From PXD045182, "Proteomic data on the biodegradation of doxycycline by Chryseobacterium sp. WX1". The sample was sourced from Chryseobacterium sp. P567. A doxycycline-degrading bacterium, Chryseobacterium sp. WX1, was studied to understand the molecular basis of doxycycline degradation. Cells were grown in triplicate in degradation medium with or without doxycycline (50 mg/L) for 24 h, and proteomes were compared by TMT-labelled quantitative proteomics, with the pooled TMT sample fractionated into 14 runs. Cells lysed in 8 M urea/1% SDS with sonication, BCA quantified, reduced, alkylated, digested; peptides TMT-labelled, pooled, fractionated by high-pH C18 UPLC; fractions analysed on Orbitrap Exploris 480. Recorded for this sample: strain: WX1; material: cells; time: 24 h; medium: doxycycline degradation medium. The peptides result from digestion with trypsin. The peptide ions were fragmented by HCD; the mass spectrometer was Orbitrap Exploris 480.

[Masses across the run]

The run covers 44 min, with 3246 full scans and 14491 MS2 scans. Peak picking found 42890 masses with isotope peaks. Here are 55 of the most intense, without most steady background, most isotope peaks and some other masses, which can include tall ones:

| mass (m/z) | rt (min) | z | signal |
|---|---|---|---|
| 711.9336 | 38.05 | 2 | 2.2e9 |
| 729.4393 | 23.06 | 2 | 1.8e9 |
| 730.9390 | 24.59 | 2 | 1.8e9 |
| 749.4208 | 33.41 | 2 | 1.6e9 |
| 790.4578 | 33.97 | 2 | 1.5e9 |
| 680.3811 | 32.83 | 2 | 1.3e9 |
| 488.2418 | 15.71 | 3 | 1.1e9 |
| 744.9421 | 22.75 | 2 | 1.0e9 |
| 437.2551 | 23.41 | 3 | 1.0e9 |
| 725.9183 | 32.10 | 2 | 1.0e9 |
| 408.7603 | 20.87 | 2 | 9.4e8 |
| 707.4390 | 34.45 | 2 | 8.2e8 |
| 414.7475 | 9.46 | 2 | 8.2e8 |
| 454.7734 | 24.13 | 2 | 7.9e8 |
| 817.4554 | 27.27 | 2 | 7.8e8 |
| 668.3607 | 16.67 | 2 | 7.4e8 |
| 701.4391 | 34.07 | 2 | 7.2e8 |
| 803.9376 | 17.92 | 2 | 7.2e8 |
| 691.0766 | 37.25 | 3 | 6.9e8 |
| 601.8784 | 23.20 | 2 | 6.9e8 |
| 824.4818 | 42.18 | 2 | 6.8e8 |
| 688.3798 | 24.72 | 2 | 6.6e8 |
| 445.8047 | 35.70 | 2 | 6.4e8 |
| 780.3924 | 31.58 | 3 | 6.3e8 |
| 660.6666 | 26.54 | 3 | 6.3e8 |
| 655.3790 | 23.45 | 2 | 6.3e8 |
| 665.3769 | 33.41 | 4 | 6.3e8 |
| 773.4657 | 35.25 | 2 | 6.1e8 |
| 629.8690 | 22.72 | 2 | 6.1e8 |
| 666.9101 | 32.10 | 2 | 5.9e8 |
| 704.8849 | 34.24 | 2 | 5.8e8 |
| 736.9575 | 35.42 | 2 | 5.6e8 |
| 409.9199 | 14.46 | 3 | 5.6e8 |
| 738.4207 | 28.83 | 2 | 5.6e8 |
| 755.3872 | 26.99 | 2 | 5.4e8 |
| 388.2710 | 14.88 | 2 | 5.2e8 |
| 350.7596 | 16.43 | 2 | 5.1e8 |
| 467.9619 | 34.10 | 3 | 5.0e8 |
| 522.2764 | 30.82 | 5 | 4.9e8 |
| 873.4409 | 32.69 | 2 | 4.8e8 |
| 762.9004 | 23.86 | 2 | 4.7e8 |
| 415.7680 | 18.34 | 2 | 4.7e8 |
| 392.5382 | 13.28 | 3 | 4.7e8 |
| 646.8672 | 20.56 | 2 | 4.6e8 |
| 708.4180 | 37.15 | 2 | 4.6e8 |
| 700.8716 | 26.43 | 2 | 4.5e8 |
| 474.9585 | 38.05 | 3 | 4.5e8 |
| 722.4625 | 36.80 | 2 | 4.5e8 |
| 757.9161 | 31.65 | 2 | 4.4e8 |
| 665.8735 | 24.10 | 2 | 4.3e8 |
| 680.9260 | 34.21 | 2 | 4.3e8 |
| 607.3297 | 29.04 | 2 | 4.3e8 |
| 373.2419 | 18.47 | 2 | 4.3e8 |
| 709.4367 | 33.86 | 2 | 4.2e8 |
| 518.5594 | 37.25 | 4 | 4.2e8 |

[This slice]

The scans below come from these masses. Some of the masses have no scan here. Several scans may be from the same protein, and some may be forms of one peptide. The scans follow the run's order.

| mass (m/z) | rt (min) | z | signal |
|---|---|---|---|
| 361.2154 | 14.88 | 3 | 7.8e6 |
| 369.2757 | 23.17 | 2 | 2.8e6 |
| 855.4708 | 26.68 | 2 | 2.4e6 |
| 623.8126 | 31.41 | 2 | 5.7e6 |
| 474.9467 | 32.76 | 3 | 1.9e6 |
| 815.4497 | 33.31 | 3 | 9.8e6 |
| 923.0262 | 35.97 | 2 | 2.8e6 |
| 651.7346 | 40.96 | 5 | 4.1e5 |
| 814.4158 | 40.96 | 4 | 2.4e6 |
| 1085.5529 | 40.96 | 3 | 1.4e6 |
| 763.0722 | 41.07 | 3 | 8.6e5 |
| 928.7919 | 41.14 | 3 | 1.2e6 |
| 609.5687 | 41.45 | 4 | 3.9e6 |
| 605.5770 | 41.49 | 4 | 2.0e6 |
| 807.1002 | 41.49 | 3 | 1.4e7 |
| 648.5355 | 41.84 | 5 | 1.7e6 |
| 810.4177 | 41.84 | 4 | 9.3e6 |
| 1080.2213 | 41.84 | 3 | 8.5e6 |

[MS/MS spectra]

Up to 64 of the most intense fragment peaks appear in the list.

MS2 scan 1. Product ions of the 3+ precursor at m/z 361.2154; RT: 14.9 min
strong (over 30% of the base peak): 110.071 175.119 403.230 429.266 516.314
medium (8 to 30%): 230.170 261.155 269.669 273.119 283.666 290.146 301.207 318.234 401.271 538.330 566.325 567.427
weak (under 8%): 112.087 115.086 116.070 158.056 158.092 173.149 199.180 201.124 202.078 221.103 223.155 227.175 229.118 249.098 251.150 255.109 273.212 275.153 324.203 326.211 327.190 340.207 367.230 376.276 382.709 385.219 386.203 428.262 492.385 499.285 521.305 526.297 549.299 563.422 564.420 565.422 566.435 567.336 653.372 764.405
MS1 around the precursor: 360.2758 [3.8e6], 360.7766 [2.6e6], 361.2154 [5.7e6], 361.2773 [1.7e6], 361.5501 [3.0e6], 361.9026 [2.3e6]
Candidate peptides:
1) [TMT6plex]-AQHILDR | very strong, 99%
Protein: Adenylosuccinate synthetase (purA, A0A411DHZ1, Chryseobacterium indologenes)
Assigned peaks:
- y1, 175.119
- y2, 290.146
- y3, 403.230
- y4, 516.314
- y5, 653.372
- y5++, 327.190
- b1, 301.207
- b2, 429.266
- b3, 566.325
- b3++, 283.666
- b4++, 340.207
- y1-NH3, 158.092
- y2-NH3, 273.119
- y3-H2O, 385.219
- y3-NH3, 386.203
- y4-NH3, 499.285
- y6-NH3, 764.405
- y6-NH3++, 382.709
- b3-NH3, 549.299
- b3-NH3++, 275.153
- a1, 273.212
- a2, 401.271
- a3, 538.330
- int IL-CO, 199.180
- int LD-CO, 201.124
- int HI-CO, 223.155
- int IL, 227.175
- int LD, 229.118
- int HI, 251.150
- immonium H, 110.071
- immonium R-NH3, 112.087
- tag ion, 230.170

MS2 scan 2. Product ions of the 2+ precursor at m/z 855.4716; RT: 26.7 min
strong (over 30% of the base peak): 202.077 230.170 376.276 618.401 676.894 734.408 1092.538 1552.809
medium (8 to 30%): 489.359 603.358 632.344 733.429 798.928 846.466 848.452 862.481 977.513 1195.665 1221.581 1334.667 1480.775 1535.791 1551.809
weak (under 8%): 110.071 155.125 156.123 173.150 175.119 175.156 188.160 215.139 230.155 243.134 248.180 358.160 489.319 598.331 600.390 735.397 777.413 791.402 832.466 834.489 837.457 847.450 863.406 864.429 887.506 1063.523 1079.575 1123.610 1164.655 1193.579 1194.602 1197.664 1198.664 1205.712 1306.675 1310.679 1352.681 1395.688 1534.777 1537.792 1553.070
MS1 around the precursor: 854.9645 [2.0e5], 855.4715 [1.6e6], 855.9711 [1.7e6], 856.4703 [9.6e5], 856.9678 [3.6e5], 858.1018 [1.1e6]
Candidate peptides:
1) LEDFK[TMT6plex]DDELK[TMT6plex] | very strong, 99%
Protein: Uncharacterized protein (EU348_18085, A0A411DRI6, Chryseobacterium indologenes)
Assigned peaks:
- y1, 376.276
- y2, 489.359
- y3, 618.401
- y4, 733.429
- y5, 848.452
- y6, 1205.712
- y6++, 603.358
- y7++, 676.894
- y8++, 734.408
- y9++, 798.928
- b2, 243.134
- b3, 358.160
- b5, 862.481
- b6, 977.513
- b7, 1092.538
- b8, 1221.581
- b9, 1334.667
- y3-H2O, 600.390
- a2, 215.139
- a5, 834.489
- a9, 1306.675
- parent-H2O++, 846.466
- tag ion, 230.170

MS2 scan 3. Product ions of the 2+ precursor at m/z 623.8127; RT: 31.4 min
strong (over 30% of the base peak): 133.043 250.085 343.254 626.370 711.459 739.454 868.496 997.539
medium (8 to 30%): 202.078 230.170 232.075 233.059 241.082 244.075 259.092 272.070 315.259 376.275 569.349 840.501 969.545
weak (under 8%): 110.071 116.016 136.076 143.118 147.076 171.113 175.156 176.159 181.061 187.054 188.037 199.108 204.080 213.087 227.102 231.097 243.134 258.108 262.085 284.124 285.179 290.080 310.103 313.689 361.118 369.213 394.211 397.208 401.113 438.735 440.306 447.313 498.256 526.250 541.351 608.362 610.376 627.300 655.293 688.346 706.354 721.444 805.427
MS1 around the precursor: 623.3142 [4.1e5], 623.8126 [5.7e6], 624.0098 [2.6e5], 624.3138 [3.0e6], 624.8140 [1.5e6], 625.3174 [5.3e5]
Candidate peptides:
1) [TMT6plex]-LPEGIEEC[Carbamidomethyl]A | very strong, 99%
Protein: Uncharacterized protein (EU348_18085, A0A411DRI6, Chryseobacterium indologenes)
Assigned peaks:
- y2, 250.085
- b1, 343.254
- b2, 440.306
- b3, 569.349
- b4, 626.370
- b5, 739.454
- b6, 868.496
- b7, 997.539
- y2-H2O, 232.075
- y3-H2O, 361.118
- b4-H2O, 608.362
- b5-H2O, 721.444
- a1, 315.259
- a3, 541.351
- a5, 711.459
- a6, 840.501
- a7, 969.545
- int GI-CO, 143.118
- int GI, 171.113
- int PE-CO, 199.108
- int PE, 227.102
- int EE-CO, 231.097
- int EE-H2O, 241.082
- int IE, 243.134
- int EE, 259.092
- int EC[Carbamidomethyl]-CO, 262.085
- int EC[Carbamidomethyl]-H2O, 272.070
- int PEG, 284.124
- int EC[Carbamidomethyl], 290.080
- int PEGI, 397.208
- int PEGIE, 526.250
- int PEGIEE, 655.293
- immonium C(cam), 133.043
- tag ion, 230.170

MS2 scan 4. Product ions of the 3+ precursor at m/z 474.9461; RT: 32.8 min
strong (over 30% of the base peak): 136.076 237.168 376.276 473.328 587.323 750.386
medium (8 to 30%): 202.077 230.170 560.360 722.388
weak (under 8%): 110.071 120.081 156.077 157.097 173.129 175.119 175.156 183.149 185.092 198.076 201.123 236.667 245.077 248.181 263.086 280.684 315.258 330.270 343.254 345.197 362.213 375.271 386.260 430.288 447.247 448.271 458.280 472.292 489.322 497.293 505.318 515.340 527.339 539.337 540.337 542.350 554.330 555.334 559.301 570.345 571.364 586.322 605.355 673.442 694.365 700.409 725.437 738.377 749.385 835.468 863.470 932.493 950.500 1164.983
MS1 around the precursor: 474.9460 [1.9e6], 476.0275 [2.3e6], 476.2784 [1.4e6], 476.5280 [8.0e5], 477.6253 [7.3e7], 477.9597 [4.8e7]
Candidate peptides:
1) [TMT6plex]-LEDYISPK[TMT6plex] | very strong, 99%
Protein: Cupin-like domain-containing protein (EU348_19335, A0A411DS56, Chryseobacterium indologenes)
Assigned peaks:
- y1, 376.276
- y2, 473.328
- y2++, 237.168
- y3, 560.360
- y3++, 280.684
- y4, 673.442
- b1, 343.254
- b2, 472.292
- b3, 587.323
- b4, 750.386
- b5, 863.470
- b6, 950.500
- y3-H2O, 542.350
- b6-H2O, 932.493
- a1, 315.258
- a4, 722.388
- int SP-CO, 157.097
- int IS-CO, 173.129
- int SP, 185.092
- int IS, 201.123
- int ED, 245.077
- immonium Y, 136.076
- tag ion, 230.170

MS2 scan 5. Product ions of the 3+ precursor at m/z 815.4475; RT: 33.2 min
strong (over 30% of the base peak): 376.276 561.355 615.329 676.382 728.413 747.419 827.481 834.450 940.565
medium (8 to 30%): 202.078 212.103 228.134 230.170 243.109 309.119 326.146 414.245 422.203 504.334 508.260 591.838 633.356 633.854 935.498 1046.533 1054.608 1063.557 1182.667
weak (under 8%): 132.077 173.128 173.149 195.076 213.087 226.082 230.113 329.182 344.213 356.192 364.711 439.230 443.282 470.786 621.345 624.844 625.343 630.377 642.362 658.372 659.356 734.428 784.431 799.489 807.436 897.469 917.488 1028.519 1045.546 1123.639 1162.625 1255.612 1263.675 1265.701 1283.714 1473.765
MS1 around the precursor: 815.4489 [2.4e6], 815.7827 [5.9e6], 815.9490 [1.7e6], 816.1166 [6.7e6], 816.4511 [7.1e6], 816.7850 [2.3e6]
Candidate peptides:
1) [TMT6plex]-NVGDIVLNQTVQTSANGQK[TMT6plex] | strong, 90%
Protein: Copper-binding protein MbnP-like domain-containing protein (EU348_12590, A0A411DNM6, Chryseobacterium indologenes)
Assigned peaks:
- y1, 376.276
- y2, 504.334
- y3, 561.355
- b1, 344.213
- b2, 443.282
- b4, 615.329
- b5, 728.413
- b6, 827.481
- b7, 940.565
- b8, 1054.608
- b9, 1182.667
- b10, 1283.714
- y4-NH3, 658.372
- y7-NH3, 917.488
- y8-NH3, 1045.546
- b10-H2O, 1265.701
- a6, 799.489
- int QT-H2O, 212.103
- int LN, 228.134
- int QT, 230.113
- int NQ, 243.109
- int QTV, 329.182
- int LNQ, 356.192
- tag ion, 230.170

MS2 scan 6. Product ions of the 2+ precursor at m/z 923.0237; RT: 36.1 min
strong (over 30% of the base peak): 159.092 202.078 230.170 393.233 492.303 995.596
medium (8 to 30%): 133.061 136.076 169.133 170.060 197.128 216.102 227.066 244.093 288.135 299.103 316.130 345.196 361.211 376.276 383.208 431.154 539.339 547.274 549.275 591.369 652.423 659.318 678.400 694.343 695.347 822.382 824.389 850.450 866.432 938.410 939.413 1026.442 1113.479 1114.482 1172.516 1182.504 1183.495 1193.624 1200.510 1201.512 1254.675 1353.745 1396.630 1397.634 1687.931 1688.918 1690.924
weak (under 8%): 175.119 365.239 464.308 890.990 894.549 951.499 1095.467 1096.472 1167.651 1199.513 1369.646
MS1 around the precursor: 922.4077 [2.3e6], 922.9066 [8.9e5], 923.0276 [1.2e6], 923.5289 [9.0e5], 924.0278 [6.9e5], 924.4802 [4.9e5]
Candidate peptides:
1) [TMT6plex]-YVVSGN[Deamidated]TLELYK[TMT6plex] | very strong, 98%
Protein: META domain-containing protein (EU348_10335, A0A411DMH5, Chryseobacterium indologenes)
Assigned peaks:
- y1, 376.276
- y2, 539.339
- y3, 652.423
- y5, 894.549
- y6, 995.596
- y8, 1167.651
- y9, 1254.675
- y10, 1353.745
- b1, 393.233
- b2, 492.303
- b3, 591.369
- b4, 678.400
- b6, 850.450
- b7, 951.499
- b9, 1193.624
- a1, 365.239
- a2, 464.308
- immonium Y, 136.076
- tag ion, 230.170

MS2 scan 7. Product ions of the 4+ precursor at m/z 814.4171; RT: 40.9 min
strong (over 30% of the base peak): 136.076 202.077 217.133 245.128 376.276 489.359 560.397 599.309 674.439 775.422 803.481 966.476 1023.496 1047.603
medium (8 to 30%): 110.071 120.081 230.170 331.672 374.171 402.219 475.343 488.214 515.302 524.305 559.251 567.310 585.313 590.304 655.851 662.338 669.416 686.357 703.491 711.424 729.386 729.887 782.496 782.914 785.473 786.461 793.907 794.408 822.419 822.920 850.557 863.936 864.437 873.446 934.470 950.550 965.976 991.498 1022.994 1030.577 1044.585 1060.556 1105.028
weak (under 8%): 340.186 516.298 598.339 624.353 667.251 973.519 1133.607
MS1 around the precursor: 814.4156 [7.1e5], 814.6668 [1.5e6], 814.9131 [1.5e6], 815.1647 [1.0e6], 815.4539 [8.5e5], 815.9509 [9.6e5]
Candidate peptides:
1) [TMT6plex]-GDIM[Oxidation]IPTSHIFEGTADNYPFENALK[TMT6plex] | very strong, 99%
Protein: Uncharacterized protein (EU348_18085, A0A411DRI6, Chryseobacterium indologenes)
Assigned peaks:
- y1, 376.276
- y2, 489.359
- y3, 560.397
- y4, 674.439
- y5, 803.481
- y6, 950.550
- y7, 1047.603
- y7++, 524.305
- b2, 402.219
- b3, 515.302
- b4, 662.338
- b5, 775.422
- b7, 973.519
- b8, 1060.556
- b9++, 599.309
- b10++, 655.851
- b11++, 729.386
- b12++, 793.907
- b13++, 822.419
- b16++, 965.976
- b17++, 1022.994
- y5-H2O, 785.473
- y5-NH3, 786.461
- y7-NH3, 1030.577
- b4-CH4SO, 598.339
- b5-CH4SO, 711.424
- b9-CH4SO, 1133.607
- b9-H2O++, 590.304
- b14-H2O++, 863.936
- int PF-CO, 217.133
- int PF, 245.128
- int PFE, 374.171
- int PFEN, 488.214
- int PFENA, 559.251
- immonium H, 110.071
- immonium F, 120.081
- immonium Y, 136.076
- tag ion, 230.170
- b11++ M+1, 729.887
- b12++ M+1, 794.408
- b13++ M+1, 822.920
- b14-H2O++ M+1, 864.437
- b16++ M+1, 966.476
- b17++ M+1, 1023.496

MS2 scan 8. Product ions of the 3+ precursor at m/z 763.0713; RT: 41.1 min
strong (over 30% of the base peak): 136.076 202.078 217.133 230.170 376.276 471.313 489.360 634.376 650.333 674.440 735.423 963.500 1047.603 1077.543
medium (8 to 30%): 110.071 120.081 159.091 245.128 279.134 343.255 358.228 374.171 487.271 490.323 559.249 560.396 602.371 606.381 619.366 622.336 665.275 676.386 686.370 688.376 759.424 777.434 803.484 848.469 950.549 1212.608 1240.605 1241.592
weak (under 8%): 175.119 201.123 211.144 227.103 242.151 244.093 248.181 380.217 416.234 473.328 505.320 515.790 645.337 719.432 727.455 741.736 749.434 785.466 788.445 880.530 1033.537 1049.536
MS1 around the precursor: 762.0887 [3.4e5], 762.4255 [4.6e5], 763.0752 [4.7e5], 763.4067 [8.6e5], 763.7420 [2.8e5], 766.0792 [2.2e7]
Relative to scan 7, the neutral mass is about 967.45 Da lighter. Recurring here: scan 7's y1, y2, y3, y4, y5, y6 and y7.
Candidate peptides:
1) [TMT6plex]-IFEGTADNYPFENALK[TMT6plex] | very strong, 99%
Protein: Uncharacterized protein (EU348_18085, A0A411DRI6, Chryseobacterium indologenes)
Assigned peaks:
- y1, 376.276
- y2, 489.360
- y3, 560.396
- y4, 674.440
- y5, 803.484
- y6, 950.549
- y7, 1047.603
- b1, 343.255
- b2, 490.323
- b3, 619.366
- b4, 676.386
- b5, 777.434
- b6, 848.469
- b7, 963.500
- b8, 1077.543
- b9, 1240.605
- y5-H2O, 785.466
- y7-NH3++, 515.790
- b5-H2O, 759.424
- a9, 1212.608
- int PF-CO, 217.133
- int EN, 244.093
- int PF, 245.128
- int PFE, 374.171
- int PFENA, 559.249
- immonium F, 120.081
- immonium Y, 136.076
- tag ion, 230.170

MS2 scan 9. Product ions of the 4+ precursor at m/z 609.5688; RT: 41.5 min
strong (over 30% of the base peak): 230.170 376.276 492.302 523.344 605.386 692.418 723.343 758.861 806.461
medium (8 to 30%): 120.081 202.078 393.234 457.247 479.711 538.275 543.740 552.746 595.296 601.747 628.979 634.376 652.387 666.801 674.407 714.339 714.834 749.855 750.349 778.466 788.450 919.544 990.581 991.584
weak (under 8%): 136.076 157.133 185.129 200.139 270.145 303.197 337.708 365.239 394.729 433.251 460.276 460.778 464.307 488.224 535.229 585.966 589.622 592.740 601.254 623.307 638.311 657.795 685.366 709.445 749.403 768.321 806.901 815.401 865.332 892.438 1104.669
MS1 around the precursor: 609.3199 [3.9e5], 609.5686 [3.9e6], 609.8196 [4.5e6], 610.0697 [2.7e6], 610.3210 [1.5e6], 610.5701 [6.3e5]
Candidate peptides: no reliable match

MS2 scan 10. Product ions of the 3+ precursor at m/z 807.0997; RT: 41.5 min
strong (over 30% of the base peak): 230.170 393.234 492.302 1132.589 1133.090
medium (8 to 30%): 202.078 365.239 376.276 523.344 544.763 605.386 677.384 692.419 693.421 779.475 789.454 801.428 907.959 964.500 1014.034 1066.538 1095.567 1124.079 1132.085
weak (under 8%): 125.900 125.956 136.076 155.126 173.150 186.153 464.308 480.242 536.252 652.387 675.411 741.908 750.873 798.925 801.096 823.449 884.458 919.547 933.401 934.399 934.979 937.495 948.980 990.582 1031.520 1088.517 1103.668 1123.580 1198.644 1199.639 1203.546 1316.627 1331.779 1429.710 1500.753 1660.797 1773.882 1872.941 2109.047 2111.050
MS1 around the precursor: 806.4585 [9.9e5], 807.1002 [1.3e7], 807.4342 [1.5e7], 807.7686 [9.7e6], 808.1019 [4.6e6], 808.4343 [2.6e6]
Candidate peptides:
1) [TMT6plex]-YVISNIALIDENGNEFK[TMT6plex] and a sodium ion in place of a proton (+21.982 Da), position not fixed by the fragments | strong, 90%
Protein: Copper-binding protein MbnP-like domain-containing protein (EU348_12590, A0A411DNM6, Chryseobacterium indologenes)
Assigned peaks:
- y1, 376.276
- y2, 523.344
- y3, 652.387
- y5, 823.449
- y6, 937.495
- y7, 1088.517
- y7++, 544.763
- y8, 1203.546
- y9, 1316.627
- y10, 1429.710
- y11, 1500.753
- y11++, 750.873
- y14++, 907.959
- y15++, 964.500
- y16++, 1014.034
- b1, 393.234
- b2, 492.302
- b3, 605.386
- b4, 692.419
- b6, 919.547
- b7, 990.582
- b8, 1103.668
- b10, 1331.779
- y7-NH3++, 536.252
- a1, 365.239
- a2, 464.308
- parent-H2O+++, 801.096
- parent-NH3+++, 801.428
- immonium Y, 136.076
- tag ion, 230.170

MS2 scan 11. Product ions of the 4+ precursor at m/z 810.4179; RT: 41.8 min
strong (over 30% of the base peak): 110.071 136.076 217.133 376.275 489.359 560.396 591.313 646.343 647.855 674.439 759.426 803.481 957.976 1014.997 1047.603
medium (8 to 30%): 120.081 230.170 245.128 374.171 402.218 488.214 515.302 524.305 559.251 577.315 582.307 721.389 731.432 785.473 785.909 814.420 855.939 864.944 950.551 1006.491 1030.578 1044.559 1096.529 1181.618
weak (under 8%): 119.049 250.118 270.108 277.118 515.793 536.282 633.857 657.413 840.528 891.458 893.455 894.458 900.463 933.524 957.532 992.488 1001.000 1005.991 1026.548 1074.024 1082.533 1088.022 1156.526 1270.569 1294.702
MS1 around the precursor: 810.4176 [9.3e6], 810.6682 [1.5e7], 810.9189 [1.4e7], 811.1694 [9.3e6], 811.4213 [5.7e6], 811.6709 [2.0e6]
Compared with scan 7, this peptide measures about 16.00 Da lighter. The peaks in common include that scan's y1, y2, y3, y4, y5, y6, y7 and y7++. Shifted by that mass, divided by the ion's charge: that scan's b4 to 646.343, b5 to 759.426, b7 to 957.532, b8 to 1044.559, b9++ to 591.313.
Candidate peptides:
1) [TMT6plex]-GDIMIPTSHIFEGTADNYPFENALK[TMT6plex] | very strong, 99%
Protein: Uncharacterized protein (EU348_18085, A0A411DRI6, Chryseobacterium indologenes)
Assigned peaks:
- y1, 376.275
- y2, 489.359
- y3, 560.396
- y4, 674.439
- y5, 803.481
- y6, 950.551
- y7, 1047.603
- y7++, 524.305
- b2, 402.218
- b3, 515.302
- b4, 646.343
- b5, 759.426
- b7, 957.532
- b8, 1044.559
- b9, 1181.618
- b9++, 591.313
- b10, 1294.702
- b10++, 647.855
- b11++, 721.389
- b12++, 785.909
- b13++, 814.420
- b14++, 864.944
- b15++, 900.463
- b16++, 957.976
- b17++, 1014.997
- b18++, 1096.529
- y4-NH3, 657.413
- y5-H2O, 785.473
- y6-NH3, 933.524
- y7-NH3, 1030.578
- y7-NH3++, 515.793
- b8-H2O, 1026.548
- b9-H2O++, 582.307
- b14-H2O++, 855.939
- b15-H2O++, 891.458
- b17-H2O++, 1005.991
- b17-NH3++, 1006.491
- b18-NH3++, 1088.022
- a5, 731.432
- int PF-CO, 217.133
- int PF, 245.128
- int FE, 277.118
- int PFE, 374.171
- int PFEN, 488.214
- int PTSHI, 536.282
- int PFENA, 559.251
- immonium H, 110.071
- immonium F, 120.081
- immonium Y, 136.076
- tag ion, 230.170

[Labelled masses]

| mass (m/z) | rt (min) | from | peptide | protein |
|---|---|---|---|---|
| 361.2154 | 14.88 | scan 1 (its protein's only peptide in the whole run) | [TMT6plex]-AQHILDR | purA (rests on one peptide) |
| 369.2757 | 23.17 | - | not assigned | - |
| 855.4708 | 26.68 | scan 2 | LEDFK[TMT6plex]DDELK[TMT6plex] | Uncharacterized protein (A0A411DRI6) |
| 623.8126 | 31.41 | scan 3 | [TMT6plex]-LPEGIEEC[Carbamidomethyl]A | Uncharacterized protein (A0A411DRI6) |
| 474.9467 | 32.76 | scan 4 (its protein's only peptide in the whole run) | [TMT6plex]-LEDYISPK[TMT6plex] | Cupin-like domain-containing protein (A0A411DS56) (rests on one peptide) |
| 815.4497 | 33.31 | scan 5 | [TMT6plex]-NVGDIVLNQTVQTSANGQK[TMT6plex] | Copper-binding protein MbnP-like domain-containing protein (A0A411DNM6) |
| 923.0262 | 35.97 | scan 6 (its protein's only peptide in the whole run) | [TMT6plex]-YVVSGN[Deamidated]TLELYK[TMT6plex] | META domain-containing protein (A0A411DMH5) (rests on one peptide) |
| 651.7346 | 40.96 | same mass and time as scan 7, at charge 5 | [TMT6plex]-GDIM[Oxidation]IPTSHIFEGTADNYPFENALK[TMT6plex] | Uncharacterized protein (A0A411DRI6) |
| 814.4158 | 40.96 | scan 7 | [TMT6plex]-GDIM[Oxidation]IPTSHIFEGTADNYPFENALK[TMT6plex] | Uncharacterized protein (A0A411DRI6) |
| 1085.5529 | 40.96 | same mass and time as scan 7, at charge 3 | [TMT6plex]-GDIM[Oxidation]IPTSHIFEGTADNYPFENALK[TMT6plex] | Uncharacterized protein (A0A411DRI6) |
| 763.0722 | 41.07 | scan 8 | [TMT6plex]-IFEGTADNYPFENALK[TMT6plex] | Uncharacterized protein (A0A411DRI6) |
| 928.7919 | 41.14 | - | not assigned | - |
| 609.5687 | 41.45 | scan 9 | not assigned | - |
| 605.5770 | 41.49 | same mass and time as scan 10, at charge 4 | [TMT6plex]-YVISNIALIDENGNEFK[TMT6plex] and a sodium ion in place of a proton (+21.982 Da), position not fixed by the fragments | Copper-binding protein MbnP-like domain-containing protein (A0A411DNM6) |
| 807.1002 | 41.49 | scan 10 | [TMT6plex]-YVISNIALIDENGNEFK[TMT6plex], carrying a sodium ion in place of a proton (+21.982 Da) at an undetermined site | Copper-binding protein MbnP-like domain-containing protein (A0A411DNM6) |
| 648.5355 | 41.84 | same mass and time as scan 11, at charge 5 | [TMT6plex]-GDIMIPTSHIFEGTADNYPFENALK[TMT6plex] | Uncharacterized protein (A0A411DRI6) |
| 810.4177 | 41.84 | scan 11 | [TMT6plex]-GDIMIPTSHIFEGTADNYPFENALK[TMT6plex] | Uncharacterized protein (A0A411DRI6) |
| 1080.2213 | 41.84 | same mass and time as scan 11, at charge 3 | [TMT6plex]-GDIMIPTSHIFEGTADNYPFENALK[TMT6plex] | Uncharacterized protein (A0A411DRI6) |

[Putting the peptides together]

- Scans 2, 3, 7, 8 and 11: 4 peptides of Uncharacterized protein (EU348_18085, A0A411DRI6, Chryseobacterium indologenes). These scans cover residues 72-80 and 416-450 of its 563 residues.
- Scans 5 and 10: 2 peptides of Copper-binding protein MbnP-like domain-containing protein (EU348_12590, A0A411DNM6, Chryseobacterium indologenes). These scans cover residues 49-67 and 75-91 of its 276 residues.